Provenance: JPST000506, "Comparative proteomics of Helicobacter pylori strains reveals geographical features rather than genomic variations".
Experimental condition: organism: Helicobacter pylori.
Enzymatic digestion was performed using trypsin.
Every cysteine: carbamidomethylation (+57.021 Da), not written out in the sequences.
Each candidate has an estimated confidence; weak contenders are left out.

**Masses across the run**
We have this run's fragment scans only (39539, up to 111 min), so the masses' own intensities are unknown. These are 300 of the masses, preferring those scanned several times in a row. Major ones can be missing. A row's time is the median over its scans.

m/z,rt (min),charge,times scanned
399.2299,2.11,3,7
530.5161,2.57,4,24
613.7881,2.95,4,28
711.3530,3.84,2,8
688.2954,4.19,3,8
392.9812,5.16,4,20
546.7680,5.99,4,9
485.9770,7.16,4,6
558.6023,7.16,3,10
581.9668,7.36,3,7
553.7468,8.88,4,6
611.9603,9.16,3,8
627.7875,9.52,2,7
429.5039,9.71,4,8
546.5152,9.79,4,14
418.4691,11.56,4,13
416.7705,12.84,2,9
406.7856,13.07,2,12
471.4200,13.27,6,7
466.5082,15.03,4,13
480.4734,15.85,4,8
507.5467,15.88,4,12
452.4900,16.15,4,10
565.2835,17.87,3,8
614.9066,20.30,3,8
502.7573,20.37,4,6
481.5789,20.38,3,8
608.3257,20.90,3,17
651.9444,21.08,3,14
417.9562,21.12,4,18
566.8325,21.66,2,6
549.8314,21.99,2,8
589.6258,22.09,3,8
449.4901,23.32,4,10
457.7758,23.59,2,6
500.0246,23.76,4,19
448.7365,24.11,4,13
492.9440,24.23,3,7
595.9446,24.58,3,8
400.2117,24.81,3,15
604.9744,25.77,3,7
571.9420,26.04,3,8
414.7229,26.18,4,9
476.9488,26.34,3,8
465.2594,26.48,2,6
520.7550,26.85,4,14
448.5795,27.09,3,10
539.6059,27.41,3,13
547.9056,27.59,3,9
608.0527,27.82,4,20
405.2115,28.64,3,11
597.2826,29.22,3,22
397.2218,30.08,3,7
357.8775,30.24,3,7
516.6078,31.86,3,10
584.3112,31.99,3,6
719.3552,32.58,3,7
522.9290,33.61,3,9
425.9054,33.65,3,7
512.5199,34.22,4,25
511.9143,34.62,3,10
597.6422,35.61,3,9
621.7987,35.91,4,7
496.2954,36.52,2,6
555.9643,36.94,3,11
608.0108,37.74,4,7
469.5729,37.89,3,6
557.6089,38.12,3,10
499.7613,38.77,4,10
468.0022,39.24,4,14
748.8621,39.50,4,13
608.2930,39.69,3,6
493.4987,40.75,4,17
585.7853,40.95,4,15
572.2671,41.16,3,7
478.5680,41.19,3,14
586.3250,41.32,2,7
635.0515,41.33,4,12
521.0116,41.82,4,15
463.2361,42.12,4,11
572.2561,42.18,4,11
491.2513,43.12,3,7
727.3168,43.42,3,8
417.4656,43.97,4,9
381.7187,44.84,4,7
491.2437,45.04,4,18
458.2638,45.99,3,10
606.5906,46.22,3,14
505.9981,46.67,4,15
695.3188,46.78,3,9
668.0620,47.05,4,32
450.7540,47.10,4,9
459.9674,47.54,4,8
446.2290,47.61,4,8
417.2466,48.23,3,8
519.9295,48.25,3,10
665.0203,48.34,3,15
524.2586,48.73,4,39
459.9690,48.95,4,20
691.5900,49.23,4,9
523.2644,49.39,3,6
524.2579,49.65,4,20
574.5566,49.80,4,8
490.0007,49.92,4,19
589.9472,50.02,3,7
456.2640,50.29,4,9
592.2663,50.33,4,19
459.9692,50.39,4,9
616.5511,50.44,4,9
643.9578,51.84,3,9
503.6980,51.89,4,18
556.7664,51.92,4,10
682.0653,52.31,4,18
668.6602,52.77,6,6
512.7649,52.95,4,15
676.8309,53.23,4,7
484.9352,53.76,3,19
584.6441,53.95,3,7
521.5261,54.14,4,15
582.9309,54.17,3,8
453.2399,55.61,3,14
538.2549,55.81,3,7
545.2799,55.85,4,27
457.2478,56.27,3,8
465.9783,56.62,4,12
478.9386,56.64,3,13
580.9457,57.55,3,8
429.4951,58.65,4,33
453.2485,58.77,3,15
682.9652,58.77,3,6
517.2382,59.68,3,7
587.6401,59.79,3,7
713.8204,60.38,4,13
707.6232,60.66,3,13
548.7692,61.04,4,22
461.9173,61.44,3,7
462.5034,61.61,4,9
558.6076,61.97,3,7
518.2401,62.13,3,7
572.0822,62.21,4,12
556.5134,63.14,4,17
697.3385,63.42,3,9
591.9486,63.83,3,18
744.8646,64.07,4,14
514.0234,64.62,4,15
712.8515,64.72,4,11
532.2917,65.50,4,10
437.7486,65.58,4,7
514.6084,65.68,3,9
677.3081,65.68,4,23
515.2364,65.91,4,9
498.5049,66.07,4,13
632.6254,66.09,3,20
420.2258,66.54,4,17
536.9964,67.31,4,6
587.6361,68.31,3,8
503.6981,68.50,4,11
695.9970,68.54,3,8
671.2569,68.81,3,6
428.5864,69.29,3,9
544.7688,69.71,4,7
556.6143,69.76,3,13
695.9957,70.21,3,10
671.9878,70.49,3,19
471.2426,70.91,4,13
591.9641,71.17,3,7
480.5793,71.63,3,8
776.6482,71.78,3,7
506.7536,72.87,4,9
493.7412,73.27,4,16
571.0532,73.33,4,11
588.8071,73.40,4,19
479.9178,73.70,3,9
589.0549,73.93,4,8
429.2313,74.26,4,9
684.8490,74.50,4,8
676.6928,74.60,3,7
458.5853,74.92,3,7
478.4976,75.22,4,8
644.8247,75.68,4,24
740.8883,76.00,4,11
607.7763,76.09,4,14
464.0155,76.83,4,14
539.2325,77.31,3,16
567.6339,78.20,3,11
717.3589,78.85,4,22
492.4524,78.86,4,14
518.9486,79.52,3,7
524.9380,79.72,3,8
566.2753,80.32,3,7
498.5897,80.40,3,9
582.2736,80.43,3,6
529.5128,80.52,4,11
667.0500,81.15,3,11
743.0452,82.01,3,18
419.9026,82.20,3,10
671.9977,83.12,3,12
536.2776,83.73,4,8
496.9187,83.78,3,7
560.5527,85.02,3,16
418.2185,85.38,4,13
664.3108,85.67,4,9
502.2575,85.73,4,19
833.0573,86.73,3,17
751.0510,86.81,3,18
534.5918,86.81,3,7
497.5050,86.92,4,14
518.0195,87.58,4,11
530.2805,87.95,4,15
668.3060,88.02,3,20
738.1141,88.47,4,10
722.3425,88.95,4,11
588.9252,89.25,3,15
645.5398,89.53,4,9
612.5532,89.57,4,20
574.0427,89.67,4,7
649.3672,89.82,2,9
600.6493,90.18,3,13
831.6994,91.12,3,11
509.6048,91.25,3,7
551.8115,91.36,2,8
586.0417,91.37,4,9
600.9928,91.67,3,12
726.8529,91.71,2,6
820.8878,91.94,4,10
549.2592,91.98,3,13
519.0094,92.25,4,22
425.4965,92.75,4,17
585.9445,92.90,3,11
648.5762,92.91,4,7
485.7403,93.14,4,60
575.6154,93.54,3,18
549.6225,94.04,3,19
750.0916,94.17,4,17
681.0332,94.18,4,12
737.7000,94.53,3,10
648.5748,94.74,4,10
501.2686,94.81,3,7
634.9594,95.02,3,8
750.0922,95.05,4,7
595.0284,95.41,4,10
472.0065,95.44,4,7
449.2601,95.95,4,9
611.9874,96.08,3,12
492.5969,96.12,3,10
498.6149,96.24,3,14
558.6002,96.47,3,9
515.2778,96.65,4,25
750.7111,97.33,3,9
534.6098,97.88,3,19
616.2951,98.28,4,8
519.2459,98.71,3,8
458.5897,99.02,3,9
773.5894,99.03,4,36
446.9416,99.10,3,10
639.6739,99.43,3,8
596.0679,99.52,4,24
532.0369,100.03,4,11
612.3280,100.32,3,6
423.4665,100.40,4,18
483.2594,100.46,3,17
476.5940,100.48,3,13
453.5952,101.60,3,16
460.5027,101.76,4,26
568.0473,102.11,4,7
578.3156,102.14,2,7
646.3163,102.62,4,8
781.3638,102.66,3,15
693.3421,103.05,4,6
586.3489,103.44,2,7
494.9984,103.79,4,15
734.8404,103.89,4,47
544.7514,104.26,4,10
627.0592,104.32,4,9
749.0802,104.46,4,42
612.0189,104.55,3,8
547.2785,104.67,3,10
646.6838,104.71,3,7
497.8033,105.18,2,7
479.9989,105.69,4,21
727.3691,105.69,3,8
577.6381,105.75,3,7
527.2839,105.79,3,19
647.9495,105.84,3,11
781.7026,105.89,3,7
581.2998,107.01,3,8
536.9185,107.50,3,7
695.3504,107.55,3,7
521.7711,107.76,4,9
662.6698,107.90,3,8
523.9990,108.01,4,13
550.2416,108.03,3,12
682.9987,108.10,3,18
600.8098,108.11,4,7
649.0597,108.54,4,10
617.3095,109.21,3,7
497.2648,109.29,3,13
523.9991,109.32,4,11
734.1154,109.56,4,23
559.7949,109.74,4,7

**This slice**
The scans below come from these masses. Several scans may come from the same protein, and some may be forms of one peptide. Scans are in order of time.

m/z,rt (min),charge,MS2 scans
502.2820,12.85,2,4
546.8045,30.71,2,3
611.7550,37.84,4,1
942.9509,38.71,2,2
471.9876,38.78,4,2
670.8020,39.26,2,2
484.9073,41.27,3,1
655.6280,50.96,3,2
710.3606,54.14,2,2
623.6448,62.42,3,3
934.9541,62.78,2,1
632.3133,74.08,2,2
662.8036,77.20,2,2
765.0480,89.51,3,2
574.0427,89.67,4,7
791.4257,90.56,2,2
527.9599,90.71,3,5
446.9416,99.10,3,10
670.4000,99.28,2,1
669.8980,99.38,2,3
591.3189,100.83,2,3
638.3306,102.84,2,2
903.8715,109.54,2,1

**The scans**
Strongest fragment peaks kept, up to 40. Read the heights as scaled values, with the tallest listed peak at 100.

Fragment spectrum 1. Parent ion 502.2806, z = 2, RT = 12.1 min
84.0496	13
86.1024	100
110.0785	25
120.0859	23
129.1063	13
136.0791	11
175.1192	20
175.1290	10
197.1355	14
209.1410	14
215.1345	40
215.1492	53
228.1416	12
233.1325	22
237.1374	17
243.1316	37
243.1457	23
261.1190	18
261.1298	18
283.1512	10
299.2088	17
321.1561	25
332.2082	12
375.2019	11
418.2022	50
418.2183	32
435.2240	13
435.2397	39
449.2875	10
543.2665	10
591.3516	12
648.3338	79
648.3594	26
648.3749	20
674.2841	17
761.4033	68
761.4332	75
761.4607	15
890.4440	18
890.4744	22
Leading candidate: IELGGVPYR
Probability correct: 0.99
From: Elongation factor P (efp, P56004)
Assignments: y1 (175.1192) | a2 (215.1345) | b2 (243.1316) | y2-NH3 (321.1561) | y3-NH3 (418.2022) | y3 (435.2397) | y6 (648.3338) | b7-H2O (648.3749) | y7 (761.4332) | y8 (890.4744)

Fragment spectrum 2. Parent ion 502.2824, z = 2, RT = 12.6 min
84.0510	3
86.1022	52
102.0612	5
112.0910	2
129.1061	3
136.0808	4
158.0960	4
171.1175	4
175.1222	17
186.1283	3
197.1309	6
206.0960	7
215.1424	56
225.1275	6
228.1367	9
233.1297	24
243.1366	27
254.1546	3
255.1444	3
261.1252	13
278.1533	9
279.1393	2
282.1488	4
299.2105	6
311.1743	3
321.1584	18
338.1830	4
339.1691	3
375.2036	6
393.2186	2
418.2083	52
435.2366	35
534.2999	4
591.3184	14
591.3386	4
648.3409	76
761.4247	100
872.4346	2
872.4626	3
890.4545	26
The same precursor as scan 1. Recurring here: scan 1's b2, y1, y3, y6, y7 and y8.
Leading candidate: IELGGVPYR
Probability correct: 0.99
From: Elongation factor P (efp, P56004)
Assignments: y1-NH3 (158.0960) | y1 (175.1222) | int VP (197.1309) | a2 (215.1424) | b2-H2O (225.1275) | int LGG (228.1367) | int PY-CO (233.1297) | b2 (243.1366) | int PY (261.1252) | int GGVP (311.1743) | y2-NH3 (321.1584) | y2 (338.1830) | y3-NH3 (418.2083) | y3 (435.2366) | y4 (534.2999) | y5 (591.3184) | y6 (648.3409) | y7 (761.4247) | y8-H2O (872.4626) | y8 (890.4545)

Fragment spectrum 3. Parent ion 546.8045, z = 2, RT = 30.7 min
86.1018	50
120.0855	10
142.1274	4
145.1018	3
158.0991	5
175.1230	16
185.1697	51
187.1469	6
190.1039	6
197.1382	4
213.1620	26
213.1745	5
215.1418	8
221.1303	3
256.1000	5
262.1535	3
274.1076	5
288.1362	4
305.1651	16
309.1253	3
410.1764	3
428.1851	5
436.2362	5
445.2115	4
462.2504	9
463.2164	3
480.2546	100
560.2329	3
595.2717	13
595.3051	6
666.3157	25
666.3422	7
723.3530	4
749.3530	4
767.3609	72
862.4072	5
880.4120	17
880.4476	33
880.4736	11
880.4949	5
Leading candidate: LVITADGTFR
Probability correct: 0.99
From: Acetyl-coenzyme A synthetase (acsA, O25686)
Assignments: y1 (175.1230) | a2 (185.1697) | int IT-CO (187.1469) | b2 (213.1620) | int IT (215.1418) | y2-NH3 (305.1651) | y4-H2O (462.2504) | y4-NH3 (463.2164) | y4 (480.2546) | y5 (595.2717) | y6 (666.3157) | y7-H2O (749.3530) | y7 (767.3609) | y8 (880.4476)

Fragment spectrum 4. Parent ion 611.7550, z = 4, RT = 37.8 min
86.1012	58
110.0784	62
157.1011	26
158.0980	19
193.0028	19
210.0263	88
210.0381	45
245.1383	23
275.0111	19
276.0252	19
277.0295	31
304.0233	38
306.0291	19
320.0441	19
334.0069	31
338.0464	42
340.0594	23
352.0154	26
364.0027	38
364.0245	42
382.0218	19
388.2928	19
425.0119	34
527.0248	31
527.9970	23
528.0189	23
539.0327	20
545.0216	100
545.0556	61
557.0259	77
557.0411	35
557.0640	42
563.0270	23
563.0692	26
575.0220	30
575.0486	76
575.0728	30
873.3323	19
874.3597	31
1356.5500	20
Leading candidate: no confident match

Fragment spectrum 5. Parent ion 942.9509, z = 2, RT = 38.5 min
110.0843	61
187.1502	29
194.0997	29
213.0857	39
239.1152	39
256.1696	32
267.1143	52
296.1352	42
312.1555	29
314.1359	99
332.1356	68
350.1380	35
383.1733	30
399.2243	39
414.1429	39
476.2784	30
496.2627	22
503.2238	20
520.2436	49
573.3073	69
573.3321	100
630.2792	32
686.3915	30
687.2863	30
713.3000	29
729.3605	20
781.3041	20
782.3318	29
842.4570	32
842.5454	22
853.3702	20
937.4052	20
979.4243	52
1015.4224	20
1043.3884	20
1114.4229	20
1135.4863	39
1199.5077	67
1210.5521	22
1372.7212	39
Leading candidate: HEM[Oxidation]VAECAVVGIPDTIK
Probability correct: 0.99
From: a variant or close relative of Acetyl-coenzyme A synthetase (acsA, O25686)
Assignments: a2 (239.1152) | int VVG (256.1696) | b2 (267.1143) | int PDT (314.1359) | b3 (414.1429) | y4 (476.2784) | y5 (573.3321) | y6 (686.3915) | b6 (713.3000) | b9-CH4SO (979.4243) | b9 (1043.3884) | b11 (1199.5077) | y13 (1372.7212)

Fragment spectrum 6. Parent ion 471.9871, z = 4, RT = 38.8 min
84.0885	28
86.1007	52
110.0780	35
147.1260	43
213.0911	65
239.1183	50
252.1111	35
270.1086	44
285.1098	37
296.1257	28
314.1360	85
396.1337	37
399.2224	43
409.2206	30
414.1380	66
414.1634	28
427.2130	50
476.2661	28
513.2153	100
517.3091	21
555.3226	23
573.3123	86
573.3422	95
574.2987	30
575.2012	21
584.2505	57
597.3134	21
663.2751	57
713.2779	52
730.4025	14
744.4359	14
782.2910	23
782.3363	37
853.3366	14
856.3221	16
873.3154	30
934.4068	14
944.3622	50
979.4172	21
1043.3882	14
The same neutral mass as scan 5, at another charge and at about the same time. Recurring here: that scan's b3, b9 and y4.
Leading candidate: HEM[Oxidation]VAECAVVGIPDTIK
Probability correct: 0.99
From: a variant or close relative of Acetyl-coenzyme A synthetase (acsA, O25686)
Assignments: a2 (239.1183) | int PDT-H2O (296.1257) | int PDT (314.1360) | b3-H2O (396.1337) | b3 (414.1380) | int IPDT (427.2130) | y4 (476.2661) | b4 (513.2153) | y5-H2O (555.3226) | y5 (573.3123) | b5 (584.2505) | b6 (713.2779) | b7 (873.3154) | b8 (944.3622) | b9-CH4SO (979.4172) | b9 (1043.3882)

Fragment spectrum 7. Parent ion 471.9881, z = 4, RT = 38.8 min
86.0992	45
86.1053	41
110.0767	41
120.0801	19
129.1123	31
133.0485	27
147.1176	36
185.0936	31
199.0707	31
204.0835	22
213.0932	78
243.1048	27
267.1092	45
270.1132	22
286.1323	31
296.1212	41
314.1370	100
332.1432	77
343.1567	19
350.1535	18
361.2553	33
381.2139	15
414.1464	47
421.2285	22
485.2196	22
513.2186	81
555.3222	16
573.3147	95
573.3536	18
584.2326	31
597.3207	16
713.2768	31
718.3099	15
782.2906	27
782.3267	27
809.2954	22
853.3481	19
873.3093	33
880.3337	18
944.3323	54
Same precursor as scan 6 and at about the same time. Shared peaks include that scan's b3, b4, b6, b7 and y5.
Leading candidate: HEM[Oxidation]VAECAVVGIPDTIK
Probability correct: 0.99
From: a variant or close relative of Acetyl-coenzyme A synthetase (acsA, O25686)
Assignments: imm(L/I) (86.0992) | y1 (147.1176) | b2 (267.1092) | int PDT-H2O (296.1212) | int PDT (314.1370) | y3 (361.2553) | b3 (414.1464) | a4 (485.2196) | b4 (513.2186) | y5-H2O (555.3222) | y5 (573.3147) | b5 (584.2326) | b6 (713.2768) | b7 (873.3093) | b8 (944.3323)

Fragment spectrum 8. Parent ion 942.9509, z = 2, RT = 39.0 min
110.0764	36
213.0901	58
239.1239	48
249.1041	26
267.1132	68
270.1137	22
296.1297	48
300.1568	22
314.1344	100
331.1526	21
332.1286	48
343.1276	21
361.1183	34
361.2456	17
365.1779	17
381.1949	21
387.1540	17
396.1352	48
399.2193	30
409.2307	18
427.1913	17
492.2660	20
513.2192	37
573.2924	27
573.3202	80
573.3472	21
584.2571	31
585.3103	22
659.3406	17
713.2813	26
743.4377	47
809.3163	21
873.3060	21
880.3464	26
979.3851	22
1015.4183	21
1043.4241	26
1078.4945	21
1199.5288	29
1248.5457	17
Same precursor as scan 5. The peaks in common include that scan's b2, b11 and y5.
Leading candidate: HEM[Oxidation]VAECAVVGIPDTIK
Probability correct: 0.99
From: a variant or close relative of Acetyl-coenzyme A synthetase (acsA, O25686)
Assignments: a2 (239.1239) | b2-H2O (249.1041) | b2 (267.1132) | int PDT-H2O (296.1297) | int VAE (300.1568) | int PDT (314.1344) | int AEC (361.1183) | y3 (361.2456) | b3-H2O (396.1352) | b4 (513.2192) | y5 (573.3202) | b5 (584.2571) | b6 (713.2813) | y7 (743.4377) | b7 (873.3060) | b9 (1043.4241) | b10-CH4SO (1078.4945) | b11 (1199.5288)

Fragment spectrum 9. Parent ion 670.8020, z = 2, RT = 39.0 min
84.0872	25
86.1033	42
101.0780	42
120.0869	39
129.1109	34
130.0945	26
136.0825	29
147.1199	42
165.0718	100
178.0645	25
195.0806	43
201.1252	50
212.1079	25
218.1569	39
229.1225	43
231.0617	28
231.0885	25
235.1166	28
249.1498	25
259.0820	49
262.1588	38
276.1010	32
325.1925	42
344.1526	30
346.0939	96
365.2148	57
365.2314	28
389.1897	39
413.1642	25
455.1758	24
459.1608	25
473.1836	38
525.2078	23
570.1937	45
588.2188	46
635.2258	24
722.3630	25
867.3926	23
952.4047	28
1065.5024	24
Leading candidate: M[Oxidation]QLDDDLEFAK
Probability correct: 0.99
From: a variant or close relative of Acetyl-coenzyme A synthetase (acsA, O25686)
Assignments: y2-NH3 (201.1252) | y2 (218.1569) | b2-NH3 (259.0820) | b2 (276.1010) | y3 (365.2148) | b3 (389.1897) | int DDLE (473.1836) | y6 (722.3630) | y8 (952.4047) | y9 (1065.5024)

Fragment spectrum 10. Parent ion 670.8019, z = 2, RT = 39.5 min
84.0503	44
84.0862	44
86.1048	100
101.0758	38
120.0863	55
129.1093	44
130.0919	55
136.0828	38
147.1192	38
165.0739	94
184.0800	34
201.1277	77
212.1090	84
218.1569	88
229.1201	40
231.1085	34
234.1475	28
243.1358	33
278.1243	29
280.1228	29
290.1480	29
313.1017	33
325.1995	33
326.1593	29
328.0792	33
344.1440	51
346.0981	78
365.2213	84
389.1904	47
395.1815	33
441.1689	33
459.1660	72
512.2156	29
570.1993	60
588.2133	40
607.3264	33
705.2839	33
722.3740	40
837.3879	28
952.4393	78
Same precursor as scan 9. Recurring here: that scan's b3, y2, y3 and y6.
Leading candidate: M[Oxidation]QLDDDLEFAK
Probability correct: 0.99
From: a variant or close relative of Acetyl-coenzyme A synthetase (acsA, O25686)
Assignments: y1-NH3 (130.0919) | y1 (147.1192) | y2-NH3 (201.1277) | b2-CH4SO (212.1090) | y2 (218.1569) | int LDD (344.1440) | y3 (365.2213) | b3 (389.1904) | y6 (722.3740) | y7 (837.3879) | y8 (952.4393)

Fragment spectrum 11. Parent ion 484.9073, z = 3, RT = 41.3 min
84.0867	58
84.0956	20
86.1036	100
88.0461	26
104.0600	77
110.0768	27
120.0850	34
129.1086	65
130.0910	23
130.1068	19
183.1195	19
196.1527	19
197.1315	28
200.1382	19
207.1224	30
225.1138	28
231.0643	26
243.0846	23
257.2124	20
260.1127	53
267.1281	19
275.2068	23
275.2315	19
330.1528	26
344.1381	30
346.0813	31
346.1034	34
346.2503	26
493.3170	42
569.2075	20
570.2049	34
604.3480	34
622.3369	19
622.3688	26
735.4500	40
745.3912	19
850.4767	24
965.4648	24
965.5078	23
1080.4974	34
Leading candidate: MQLDDDLEFAKK
Probability correct: 0.99
From: a variant or close relative of Acetyl-coenzyme A synthetase (acsA, O25686)
Assignments: imm(F) (120.0850) | y1-NH3 (130.0910) | b2-NH3 (243.0846) | b2 (260.1127) | y2 (275.2068) | y3 (346.2503) | y4 (493.3170) | y5-H2O (604.3480) | y5 (622.3688) | y6 (735.4500) | y7 (850.4767) | y8 (965.5078) | y9 (1080.4974)

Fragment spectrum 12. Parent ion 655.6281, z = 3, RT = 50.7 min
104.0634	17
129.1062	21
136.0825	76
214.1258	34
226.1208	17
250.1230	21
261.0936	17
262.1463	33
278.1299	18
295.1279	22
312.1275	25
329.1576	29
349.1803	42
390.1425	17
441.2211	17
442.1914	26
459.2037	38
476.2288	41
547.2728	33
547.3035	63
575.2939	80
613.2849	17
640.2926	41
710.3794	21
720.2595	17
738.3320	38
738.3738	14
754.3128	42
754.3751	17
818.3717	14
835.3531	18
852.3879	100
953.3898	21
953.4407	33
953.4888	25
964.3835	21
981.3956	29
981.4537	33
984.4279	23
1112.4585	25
Leading candidate: GRDFVYNEMVNYQSDK
Probability correct: 0.99
From: Acetyl-coenzyme A synthetase (acsA, O25686)
Assignments: b2 (214.1258) | int EM (261.0936) | y2 (262.1463) | b3-NH3 (312.1275) | b3 (329.1576) | y3 (349.1803) | b4-NH3 (459.2037) | b4 (476.2288) | a5 (547.3035) | b5 (575.2939) | y5 (640.2926) | b6 (738.3738) | y6 (754.3128) | b7-NH3 (835.3531) | b7 (852.3879) | a8 (953.4407) | b8-NH3 (964.3835) | b8 (981.4537) | y8 (984.4279) | b9 (1112.4585)

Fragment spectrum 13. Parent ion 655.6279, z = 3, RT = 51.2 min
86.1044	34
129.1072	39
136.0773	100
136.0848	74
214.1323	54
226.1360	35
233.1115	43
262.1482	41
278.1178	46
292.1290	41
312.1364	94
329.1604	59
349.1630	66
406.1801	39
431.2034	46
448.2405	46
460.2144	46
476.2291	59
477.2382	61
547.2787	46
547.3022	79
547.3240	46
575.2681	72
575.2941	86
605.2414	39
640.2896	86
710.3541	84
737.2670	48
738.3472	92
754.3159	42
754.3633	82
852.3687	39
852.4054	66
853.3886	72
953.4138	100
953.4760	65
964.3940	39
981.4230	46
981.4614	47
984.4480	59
The same precursor as scan 12. The peaks in common include scan 12's b4, b5, b7, b8, y2, y5, y6 and y8.
Leading candidate: GRDFVYNEMVNYQSDK
Probability correct: 0.99
From: Acetyl-coenzyme A synthetase (acsA, O25686)
Assignments: imm(Y) (136.0773) | b2 (214.1323) | y2 (262.1482) | int YN (278.1178) | int YQ (292.1290) | b3-NH3 (312.1364) | b3 (329.1604) | y3 (349.1630) | y4-NH3 (460.2144) | b4 (476.2291) | y4 (477.2382) | a5 (547.3022) | b5 (575.2941) | y10-H2O++ (605.2414) | y5 (640.2896) | a6 (710.3541) | b6 (738.3472) | y6 (754.3159) | b14++ (852.3687) | b7 (852.4054) | y7 (853.3886) | b8-NH3 (964.3940) | b8 (981.4614) | y8 (984.4480)

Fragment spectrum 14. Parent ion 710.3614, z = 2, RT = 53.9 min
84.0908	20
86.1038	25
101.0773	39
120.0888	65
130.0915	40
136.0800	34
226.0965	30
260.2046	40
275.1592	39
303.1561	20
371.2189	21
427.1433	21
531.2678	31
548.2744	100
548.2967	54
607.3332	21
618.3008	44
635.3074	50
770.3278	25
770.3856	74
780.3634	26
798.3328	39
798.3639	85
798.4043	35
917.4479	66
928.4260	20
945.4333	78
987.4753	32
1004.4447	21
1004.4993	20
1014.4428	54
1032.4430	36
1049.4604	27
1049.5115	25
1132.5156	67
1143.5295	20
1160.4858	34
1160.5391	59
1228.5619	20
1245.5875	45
Leading candidate: RYIDSYFSQIK
Probability correct: 0.99
From: Acetyl-coenzyme A synthetase (acsA, O25686)
Assignments: y2 (260.2046) | b2-NH3 (303.1561) | y3-NH3 (371.2189) | b4-NH3 (531.2678) | b4 (548.2744) | b5-NH3 (618.3008) | b5 (635.3074) | b6-H2O (780.3634) | b6 (798.3639) | a7 (917.4479) | b7-NH3 (928.4260) | b7 (945.4333) | y8 (987.4753) | b8-H2O (1014.4428) | b8 (1032.4430) | a9 (1132.5156) | b9-NH3 (1143.5295) | b9 (1160.5391) | y10-H2O (1245.5875)

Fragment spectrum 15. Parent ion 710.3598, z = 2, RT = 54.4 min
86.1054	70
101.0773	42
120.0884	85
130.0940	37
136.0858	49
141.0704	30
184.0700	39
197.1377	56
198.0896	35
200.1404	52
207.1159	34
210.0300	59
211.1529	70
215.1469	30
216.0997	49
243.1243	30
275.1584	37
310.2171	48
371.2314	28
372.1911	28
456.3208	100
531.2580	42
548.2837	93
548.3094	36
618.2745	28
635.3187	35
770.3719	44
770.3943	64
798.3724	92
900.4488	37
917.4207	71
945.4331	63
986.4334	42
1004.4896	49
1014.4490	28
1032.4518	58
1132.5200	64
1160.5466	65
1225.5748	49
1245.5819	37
Same precursor as scan 14. Recurring here: that scan's b4, b5, b6, b7, b8 and b9.
Leading candidate: RYIDSYFSQIK
Probability correct: 0.99
From: Acetyl-coenzyme A synthetase (acsA, O25686)
Assignments: y3-NH3 (371.2314) | b4-NH3 (531.2580) | b4 (548.2837) | b5-NH3 (618.2745) | b5 (635.3187) | a6 (770.3719) | b6 (798.3724) | b7 (945.4331) | a8 (1004.4896) | b8-H2O (1014.4490) | b8 (1032.4518) | b9 (1160.5466) | y10-H2O (1245.5819)

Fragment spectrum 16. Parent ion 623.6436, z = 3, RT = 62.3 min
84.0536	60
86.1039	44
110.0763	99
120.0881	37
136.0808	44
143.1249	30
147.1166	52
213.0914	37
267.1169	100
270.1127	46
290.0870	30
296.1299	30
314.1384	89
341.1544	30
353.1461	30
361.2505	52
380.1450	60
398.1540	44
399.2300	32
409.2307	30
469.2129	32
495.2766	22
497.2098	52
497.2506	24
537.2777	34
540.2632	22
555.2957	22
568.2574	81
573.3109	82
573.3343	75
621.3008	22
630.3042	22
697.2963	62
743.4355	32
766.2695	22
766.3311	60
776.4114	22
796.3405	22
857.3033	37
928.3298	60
Compared with scan 5, the neutral mass is about 15.98 Da lighter. Recurring here: that scan's b2 and y5. Shifted by that mass: that scan's b3 to 398.1540.
Leading candidate: HEMVAECAVVGIPDTIK
Probability correct: 0.99
From: a variant or close relative of Acetyl-coenzyme A synthetase (acsA, O25686)
Assignments: a1 (110.0763) | y1 (147.1166) | int PD (213.0914) | b2 (267.1169) | int EC (290.0870) | int PDT-H2O (296.1299) | int PDT (314.1384) | y3 (361.2505) | b3-H2O (380.1450) | b3 (398.1540) | b4 (497.2098) | a5 (540.2632) | y5-H2O (555.2957) | b5 (568.2574) | y5 (573.3343) | b6 (697.2963) | y7 (743.4355) | b15-H2O++ (796.3405) | b7 (857.3033) | b8 (928.3298)

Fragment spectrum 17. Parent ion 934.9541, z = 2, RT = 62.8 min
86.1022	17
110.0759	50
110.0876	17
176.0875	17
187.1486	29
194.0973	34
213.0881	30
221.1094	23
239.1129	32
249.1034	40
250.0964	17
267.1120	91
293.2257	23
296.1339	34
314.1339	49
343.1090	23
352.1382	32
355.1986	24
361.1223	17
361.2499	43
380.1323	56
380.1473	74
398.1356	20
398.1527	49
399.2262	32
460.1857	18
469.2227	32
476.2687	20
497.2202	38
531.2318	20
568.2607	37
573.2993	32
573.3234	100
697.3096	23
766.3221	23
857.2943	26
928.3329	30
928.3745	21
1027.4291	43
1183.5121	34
Same neutral mass as scan 16, in a different charge state. The peaks in common include scan 16's b2, b3, b4, b5, b6, b7, y3 and y5.
Leading candidate: HEMVAECAVVGIPDTIK
Probability correct: 0.99
From: a variant or close relative of Acetyl-coenzyme A synthetase (acsA, O25686)
Assignments: a1 (110.0759) | int PD (213.0881) | a2 (239.1129) | b2-H2O (249.1034) | b2 (267.1120) | int PDT (314.1339) | int AEC-H2O (343.1090) | int AEC (361.1223) | y3 (361.2499) | b3-H2O (380.1323) | b3 (398.1527) | int VAEC (460.1857) | a4 (469.2227) | y4 (476.2687) | b4 (497.2202) | b5 (568.2607) | y5 (573.3234) | b6 (697.3096) | b7 (857.2943) | b8 (928.3745) | b9 (1027.4291) | b11 (1183.5121)

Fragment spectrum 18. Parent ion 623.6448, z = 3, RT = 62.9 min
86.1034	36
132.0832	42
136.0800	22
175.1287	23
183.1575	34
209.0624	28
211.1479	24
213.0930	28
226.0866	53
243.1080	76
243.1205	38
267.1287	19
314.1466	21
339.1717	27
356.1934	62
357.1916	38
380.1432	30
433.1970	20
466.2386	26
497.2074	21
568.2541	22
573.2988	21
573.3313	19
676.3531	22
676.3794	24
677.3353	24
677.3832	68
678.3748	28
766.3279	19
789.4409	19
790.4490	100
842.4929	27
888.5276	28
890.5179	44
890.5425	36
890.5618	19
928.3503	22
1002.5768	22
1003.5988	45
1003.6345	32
Same precursor as scan 16. The peaks in common include scan 16's b4, b5, b8 and y5.
Leading candidate: HEMVAECAVVGIPDTIK
Probability correct: 0.90
From: a variant or close relative of Acetyl-coenzyme A synthetase (acsA, O25686)
Assignments: b3-H2O (380.1432) | b4 (497.2074) | b5 (568.2541) | y5 (573.3313) | y8 (842.4929) | b8 (928.3503)

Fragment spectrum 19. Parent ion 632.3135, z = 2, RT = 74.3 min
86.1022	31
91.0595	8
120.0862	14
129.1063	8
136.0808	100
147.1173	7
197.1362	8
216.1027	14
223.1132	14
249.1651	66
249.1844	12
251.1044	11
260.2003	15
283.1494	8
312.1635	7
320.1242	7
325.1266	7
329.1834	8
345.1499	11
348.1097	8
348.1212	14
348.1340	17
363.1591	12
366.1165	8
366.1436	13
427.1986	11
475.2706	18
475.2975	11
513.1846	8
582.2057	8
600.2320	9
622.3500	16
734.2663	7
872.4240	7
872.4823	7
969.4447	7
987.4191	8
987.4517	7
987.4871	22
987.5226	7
Leading candidate: YIDSYFSQIK
Probability correct: 0.99
From: Acetyl-coenzyme A synthetase (acsA, O25686)
Assignments: y1-H2O (129.1063) | a1 (136.0808) | y1 (147.1173) | int SQ (216.1027) | int SY-CO (223.1132) | a2 (249.1651) | int SY (251.1044) | y2 (260.2003) | int SQI (329.1834) | y4 (475.2975) | y5 (622.3500) | y7 (872.4240) | y8-H2O (969.4447) | b8-NH3 (987.4191) | y8 (987.4871)

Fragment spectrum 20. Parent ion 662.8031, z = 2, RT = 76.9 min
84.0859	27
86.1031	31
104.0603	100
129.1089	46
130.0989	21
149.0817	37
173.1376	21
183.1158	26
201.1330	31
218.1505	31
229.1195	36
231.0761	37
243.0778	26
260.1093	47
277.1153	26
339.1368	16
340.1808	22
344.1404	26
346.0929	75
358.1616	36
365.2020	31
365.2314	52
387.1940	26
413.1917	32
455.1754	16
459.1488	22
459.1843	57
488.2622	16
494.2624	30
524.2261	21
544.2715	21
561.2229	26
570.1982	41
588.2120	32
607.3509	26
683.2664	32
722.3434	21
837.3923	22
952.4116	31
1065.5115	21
Relative to scan 10, this peptide measures about 16.00 Da lighter. Shared peaks include that scan's y2, y3 and y7.
Leading candidate: MQLDDDLEFAK
Probability correct: 0.99
From: a variant or close relative of Acetyl-coenzyme A synthetase (acsA, O25686)
Assignments: y2 (218.1505) | b2-NH3 (243.0778) | b2 (260.1093) | int LDD (344.1404) | int DDD (346.0929) | int DLE (358.1616) | y3 (365.2314) | y4 (494.2624) | y5 (607.3509) | y6 (722.3434) | y7 (837.3923) | y8 (952.4116) | y9 (1065.5115)

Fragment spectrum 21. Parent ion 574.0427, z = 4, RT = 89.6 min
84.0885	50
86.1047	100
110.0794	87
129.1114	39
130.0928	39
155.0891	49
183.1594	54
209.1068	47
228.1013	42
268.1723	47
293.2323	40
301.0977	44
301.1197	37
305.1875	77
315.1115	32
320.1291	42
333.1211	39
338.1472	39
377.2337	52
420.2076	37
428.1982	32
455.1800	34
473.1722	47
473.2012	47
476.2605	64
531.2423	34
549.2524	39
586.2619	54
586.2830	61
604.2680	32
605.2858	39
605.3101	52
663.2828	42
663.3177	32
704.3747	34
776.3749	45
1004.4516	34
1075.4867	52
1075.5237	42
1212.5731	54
Leading candidate: ASCATLPLPGIHAEVLNEDGTK
Probability correct: 0.90
From: Acetyl-coenzyme A synthetase (acsA, O25686)
Assignments: b3-H2O (301.0977) | y3 (305.1875) | int CAT-H2O (315.1115) | int HAE-H2O (320.1291) | int CAT (333.1211) | int HAE (338.1472) | y4 (420.2076) | b5-H2O (473.1722) | int PGIHA (476.2605) | y5-H2O (531.2423) | y5 (549.2524) | b6-H2O (586.2619) | b6 (604.2680) | y6 (663.2828) | y12++ (663.3177) | y7 (776.3749) | y9 (1004.4516) | y10 (1075.5237) | y11 (1212.5731)

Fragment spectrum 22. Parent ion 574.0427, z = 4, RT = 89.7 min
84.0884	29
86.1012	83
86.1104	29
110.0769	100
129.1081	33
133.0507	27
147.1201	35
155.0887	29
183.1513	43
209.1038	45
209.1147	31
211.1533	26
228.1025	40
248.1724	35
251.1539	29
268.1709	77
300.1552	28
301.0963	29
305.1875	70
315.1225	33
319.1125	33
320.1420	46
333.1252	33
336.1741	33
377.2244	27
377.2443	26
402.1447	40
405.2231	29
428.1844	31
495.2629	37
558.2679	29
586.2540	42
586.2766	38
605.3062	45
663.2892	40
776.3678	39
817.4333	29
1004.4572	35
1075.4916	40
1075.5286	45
The same precursor as scan 21 and at about the same time. The peaks in common include that scan's y3, y6, y7, y9 and y10.
Leading candidate: ASCATLPLPGIHAEVLNEDGTK
Probability correct: 0.90
From: Acetyl-coenzyme A synthetase (acsA, O25686)
Assignments: int AEV (300.1552) | b3-H2O (301.0963) | y3 (305.1875) | b3 (319.1125) | int CAT (333.1252) | int PGIH (405.2231) | b6-H2O (586.2766) | int PGIHAE (605.3062) | y6 (663.2892) | y7 (776.3678) | y9 (1004.4572) | y10 (1075.5286)

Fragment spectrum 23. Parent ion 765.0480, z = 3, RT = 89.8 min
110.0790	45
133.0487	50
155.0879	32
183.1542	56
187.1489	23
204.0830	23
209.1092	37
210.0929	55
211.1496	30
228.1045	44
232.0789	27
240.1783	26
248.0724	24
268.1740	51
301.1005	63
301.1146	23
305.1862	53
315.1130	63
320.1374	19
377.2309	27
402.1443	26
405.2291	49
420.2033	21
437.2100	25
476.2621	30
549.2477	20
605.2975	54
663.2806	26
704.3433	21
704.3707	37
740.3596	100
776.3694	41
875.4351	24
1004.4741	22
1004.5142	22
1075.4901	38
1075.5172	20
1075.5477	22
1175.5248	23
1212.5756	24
The same neutral mass as scan 21, at another charge and at about the same time. Shared peaks include that scan's y3, y4, y5, y6, y7, y9, y10 and y11.
Leading candidate: ASCATLPLPGIHAEVLNEDGTK
Probability correct: 0.90
From: Acetyl-coenzyme A synthetase (acsA, O25686)
Assignments: b3-H2O (301.1005) | y3 (305.1862) | y4 (420.2033) | int HAEV (437.2100) | int PGIHA (476.2621) | y5 (549.2477) | int PGIHAE (605.2975) | y6 (663.2806) | y14++ (740.3596) | y7 (776.3694) | y8 (875.4351) | y9 (1004.4741) | y10 (1075.5172) | y11 (1212.5756)

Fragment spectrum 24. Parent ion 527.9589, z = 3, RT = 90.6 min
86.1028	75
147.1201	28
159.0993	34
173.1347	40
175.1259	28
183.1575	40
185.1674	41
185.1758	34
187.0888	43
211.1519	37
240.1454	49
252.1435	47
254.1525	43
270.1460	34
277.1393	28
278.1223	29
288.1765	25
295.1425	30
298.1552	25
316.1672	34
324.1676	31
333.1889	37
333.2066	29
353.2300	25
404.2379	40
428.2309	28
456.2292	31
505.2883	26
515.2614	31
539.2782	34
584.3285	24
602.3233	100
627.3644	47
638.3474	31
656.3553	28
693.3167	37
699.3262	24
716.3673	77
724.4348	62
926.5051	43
Leading candidate: VLGTVGEPINPTAWK
Probability correct: 0.90
From: Acetyl-coenzyme A synthetase (acsA, O25686)
Assignments: a2 (185.1674) | int PTA (270.1460) | y2-NH3 (316.1672) | y2 (333.1889) | y5 (602.3233) | b7-H2O (638.3474) | b7 (656.3553) | y6 (716.3673) | y8 (926.5051)

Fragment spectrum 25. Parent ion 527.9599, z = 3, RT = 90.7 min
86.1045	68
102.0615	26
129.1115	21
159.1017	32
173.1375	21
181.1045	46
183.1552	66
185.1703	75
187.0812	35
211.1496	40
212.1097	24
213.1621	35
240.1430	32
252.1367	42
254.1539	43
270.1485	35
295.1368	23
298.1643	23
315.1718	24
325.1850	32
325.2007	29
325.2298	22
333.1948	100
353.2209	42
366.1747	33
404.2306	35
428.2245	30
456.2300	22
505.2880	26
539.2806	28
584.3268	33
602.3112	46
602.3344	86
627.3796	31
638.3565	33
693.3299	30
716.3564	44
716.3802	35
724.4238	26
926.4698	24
The same precursor as scan 24 and at about the same time. Recurring here: that scan's y2, y5 and y6.
Leading candidate: VLGTVGEPINPTAWK
Probability correct: 0.90
From: Acetyl-coenzyme A synthetase (acsA, O25686)
Assignments: b2 (213.1621) | int PTA-H2O (252.1367) | int PTA (270.1485) | int GTVG (315.1718) | int PIN (325.1850) | y2 (333.1948) | b4-H2O (353.2209) | y3 (404.2306) | int PTAW (456.2300) | y5-H2O (584.3268) | y5 (602.3344) | b7-H2O (638.3565) | y6 (716.3802)

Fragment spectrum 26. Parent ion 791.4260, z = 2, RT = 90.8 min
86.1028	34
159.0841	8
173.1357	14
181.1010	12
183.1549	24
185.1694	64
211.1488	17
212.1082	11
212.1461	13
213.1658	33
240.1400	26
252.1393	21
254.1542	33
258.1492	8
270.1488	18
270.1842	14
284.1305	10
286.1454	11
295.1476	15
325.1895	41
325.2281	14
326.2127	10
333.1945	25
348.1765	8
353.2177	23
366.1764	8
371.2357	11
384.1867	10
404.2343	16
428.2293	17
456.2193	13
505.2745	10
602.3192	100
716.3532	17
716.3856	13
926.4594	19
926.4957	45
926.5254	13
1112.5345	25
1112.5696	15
The same neutral mass as scan 24, at another charge and at about the same time. Recurring here: scan 24's y2, y5 and y8.
Leading candidate: VLGTVGEPINPTAWK
Probability correct: 0.99
From: Acetyl-coenzyme A synthetase (acsA, O25686)
Assignments: int PI-CO (183.1549) | a2 (185.1694) | int PI (211.1488) | int NP (212.1082) | b2 (213.1658) | int GTV-H2O (240.1400) | int PTA-H2O (252.1393) | int GTV (258.1492) | int PTA (270.1488) | b3 (270.1842) | int GEP (284.1305) | int VGE (286.1454) | int PIN (325.1895) | y2 (333.1945) | b4-H2O (353.2177) | b4 (371.2357) | int NPTA (384.1867) | y3 (404.2343) | y4 (505.2745) | y5 (602.3192) | y6 (716.3856) | y8 (926.4957) | y10 (1112.5696)

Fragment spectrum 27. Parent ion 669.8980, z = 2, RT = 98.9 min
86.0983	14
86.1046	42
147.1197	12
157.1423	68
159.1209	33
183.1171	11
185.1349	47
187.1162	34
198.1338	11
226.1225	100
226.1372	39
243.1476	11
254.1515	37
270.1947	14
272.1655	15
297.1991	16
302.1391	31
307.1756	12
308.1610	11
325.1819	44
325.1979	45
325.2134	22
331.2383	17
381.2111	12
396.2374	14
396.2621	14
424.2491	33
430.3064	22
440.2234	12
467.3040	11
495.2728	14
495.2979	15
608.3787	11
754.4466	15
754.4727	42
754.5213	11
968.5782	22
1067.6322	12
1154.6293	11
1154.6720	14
Leading candidate: AISVDVPQVVALK
Probability correct: 0.99
From: Elongation factor P (efp, P56004)
Assignments: imm(L/I) (86.0983) | b2 (185.1349) | b3-H2O (254.1515) | b3 (272.1655) | int SVD (302.1391) | y3 (331.2383) | y4 (430.3064) | int DVPQ (440.2234) | int PQVVA (495.2979) | int PQVVAL (608.3787) | y7 (754.4727) | y9 (968.5782) | y10 (1067.6322) | y11 (1154.6720)

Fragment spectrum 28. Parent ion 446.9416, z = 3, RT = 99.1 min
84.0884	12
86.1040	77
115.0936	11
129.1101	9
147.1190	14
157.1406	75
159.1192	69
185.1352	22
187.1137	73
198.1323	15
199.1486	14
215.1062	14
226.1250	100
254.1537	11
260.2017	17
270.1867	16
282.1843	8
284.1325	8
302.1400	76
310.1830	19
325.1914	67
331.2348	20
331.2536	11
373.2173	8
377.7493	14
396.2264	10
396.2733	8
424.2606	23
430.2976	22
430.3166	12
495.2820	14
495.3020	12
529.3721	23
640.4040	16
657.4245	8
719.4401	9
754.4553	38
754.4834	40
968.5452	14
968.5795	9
Same neutral mass as scan 27, in a different charge state and at about the same time. The peaks in common include that scan's b2, y3, y4, y7 and y9.
Leading candidate: AISVDVPQVVALK
Probability correct: 0.99
From: Elongation factor P (efp, P56004)
Assignments: b2 (185.1352) | b3-H2O (254.1537) | y2 (260.2017) | y3 (331.2348) | y7++ (377.7493) | y4 (430.2976) | y5 (529.3721) | y6-NH3 (640.4040) | y6 (657.4245) | y7 (754.4834) | y9 (968.5795)

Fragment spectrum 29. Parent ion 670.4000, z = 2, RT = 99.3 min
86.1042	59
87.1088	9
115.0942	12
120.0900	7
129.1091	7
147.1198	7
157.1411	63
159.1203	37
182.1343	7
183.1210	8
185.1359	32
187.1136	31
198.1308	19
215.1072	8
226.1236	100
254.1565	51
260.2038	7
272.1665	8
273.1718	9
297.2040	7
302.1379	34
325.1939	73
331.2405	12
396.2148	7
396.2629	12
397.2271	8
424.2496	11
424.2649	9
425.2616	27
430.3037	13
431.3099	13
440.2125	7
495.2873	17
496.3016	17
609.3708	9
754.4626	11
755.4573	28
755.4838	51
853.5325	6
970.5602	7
Relative to scan 28, this peptide measures about 0.98 Da heavier. The peaks in common include that scan's b2, y2, y3 and y4. Shifted by that mass: scan 28's y7 to 755.4573.
Leading candidate: AISVDVPQ[Deamidated]VVALK
Probability correct: 0.50
Close rivals: AISVDVPQVVALK with an M+1 precursor, probability 0.35
Either deamidation, or the instrument picked a heavier isotope.
From: Elongation factor P (efp, P56004)
Assignments for the leading candidate: y1 (147.1198) | a2 (157.1411) | b2 (185.1359) | b3-H2O (254.1565) | y2 (260.2038) | b3 (272.1665) | y3 (331.2405) | y4 (430.3037) | y7 (755.4573)

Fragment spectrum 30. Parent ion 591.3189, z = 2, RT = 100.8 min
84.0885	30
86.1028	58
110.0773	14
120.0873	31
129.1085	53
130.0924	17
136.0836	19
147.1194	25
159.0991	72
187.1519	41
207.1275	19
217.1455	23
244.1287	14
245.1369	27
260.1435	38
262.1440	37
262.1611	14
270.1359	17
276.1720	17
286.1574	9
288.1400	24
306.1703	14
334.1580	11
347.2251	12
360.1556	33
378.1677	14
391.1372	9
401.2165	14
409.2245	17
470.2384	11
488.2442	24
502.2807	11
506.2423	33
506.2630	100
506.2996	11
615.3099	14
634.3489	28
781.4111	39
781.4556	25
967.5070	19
Leading candidate: LTWFKPFDK
Probability correct: 0.99
From: Acetyl-coenzyme A synthetase (acsA, O25686)
Assignments: y2-H2O (244.1287) | y2 (262.1440) | int PFD (360.1556) | b3 (401.2165) | y3 (409.2245) | y4-H2O (488.2442) | y4 (506.2630) | y5 (634.3489) | y6 (781.4111) | y7 (967.5070)

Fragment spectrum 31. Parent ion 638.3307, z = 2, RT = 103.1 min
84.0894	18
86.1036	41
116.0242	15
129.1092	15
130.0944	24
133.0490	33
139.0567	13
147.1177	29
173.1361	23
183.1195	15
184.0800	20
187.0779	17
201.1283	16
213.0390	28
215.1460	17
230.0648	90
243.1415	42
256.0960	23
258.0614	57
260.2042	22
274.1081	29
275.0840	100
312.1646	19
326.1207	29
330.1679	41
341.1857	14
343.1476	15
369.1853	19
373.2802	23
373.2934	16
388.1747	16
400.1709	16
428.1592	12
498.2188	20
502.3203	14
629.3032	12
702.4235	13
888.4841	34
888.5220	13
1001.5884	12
Leading candidate: CNLGESLELLK
Probability correct: 0.99
From: Acetyl-coenzyme A synthetase (acsA, O25686)
Assignments: a1 (133.0490) | y1 (147.1177) | int GES-H2O (256.0960) | b2-NH3 (258.0614) | y2 (260.2042) | int GES (274.1081) | b2 (275.0840) | int ESL-H2O (312.1646) | int ESL (330.1679) | y3 (373.2802) | b3 (388.1747) | b4-NH3 (428.1592) | y4 (502.3203) | y6 (702.4235) | y8 (888.5220) | y9 (1001.5884)

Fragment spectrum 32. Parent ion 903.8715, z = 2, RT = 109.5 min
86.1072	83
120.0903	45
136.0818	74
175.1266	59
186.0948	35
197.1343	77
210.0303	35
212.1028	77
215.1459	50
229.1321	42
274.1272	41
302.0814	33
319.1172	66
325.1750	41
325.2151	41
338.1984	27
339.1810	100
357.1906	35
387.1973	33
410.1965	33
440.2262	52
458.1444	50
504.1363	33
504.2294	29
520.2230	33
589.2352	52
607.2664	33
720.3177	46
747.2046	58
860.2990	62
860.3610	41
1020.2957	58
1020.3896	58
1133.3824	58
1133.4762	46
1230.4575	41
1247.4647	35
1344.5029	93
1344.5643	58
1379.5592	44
Leading candidate: no reliable match

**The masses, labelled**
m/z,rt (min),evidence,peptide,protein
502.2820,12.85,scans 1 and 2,IELGGVPYR,efp
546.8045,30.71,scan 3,LVITADGTFR,acsA
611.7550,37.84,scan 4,unlabelled,-
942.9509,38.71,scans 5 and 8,HEM[Oxidation]VAECAVVGIPDTIK,a variant or close relative of acsA
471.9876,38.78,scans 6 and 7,HEM[Oxidation]VAECAVVGIPDTIK,a variant or close relative of acsA
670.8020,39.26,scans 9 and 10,M[Oxidation]QLDDDLEFAK,a variant or close relative of acsA
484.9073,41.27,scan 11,MQLDDDLEFAKK,a variant or close relative of acsA
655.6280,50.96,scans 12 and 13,GRDFVYNEMVNYQSDK,acsA
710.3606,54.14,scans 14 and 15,RYIDSYFSQIK,acsA
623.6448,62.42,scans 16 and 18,HEMVAECAVVGIPDTIK,a variant or close relative of acsA
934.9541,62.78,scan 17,HEMVAECAVVGIPDTIK,a variant or close relative of acsA
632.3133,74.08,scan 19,YIDSYFSQIK,acsA
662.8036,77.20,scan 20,MQLDDDLEFAK,a variant or close relative of acsA
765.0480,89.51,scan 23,ASCATLPLPGIHAEVLNEDGTK,acsA
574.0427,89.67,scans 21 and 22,ASCATLPLPGIHAEVLNEDGTK,acsA
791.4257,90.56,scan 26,VLGTVGEPINPTAWK,acsA
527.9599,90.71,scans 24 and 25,VLGTVGEPINPTAWK,acsA
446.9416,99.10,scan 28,AISVDVPQVVALK,efp
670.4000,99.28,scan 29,AISVDVPQ[Deamidated]VVALK (uncertain),efp
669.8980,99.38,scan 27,AISVDVPQVVALK,efp
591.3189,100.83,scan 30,LTWFKPFDK,acsA
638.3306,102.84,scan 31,CNLGESLELLK,acsA
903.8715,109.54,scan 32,unlabelled,-

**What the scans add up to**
- Scans 1, 2, 27, 28 and 29: 2 peptides of Elongation factor P (efp, P56004). These scans cover residues 14-22 and 121-133 of its 187 residues.
- Scans 3, 5, 6, 7, 8, 9, 10, 11, 12, 13, 14, 15, 16, 17, 18, 19, 20, 21, 22, 23, 24, 25, 26, 30 and 31: 11 peptides of Acetyl-coenzyme A synthetase (acsA, O25686) or of its close relatives.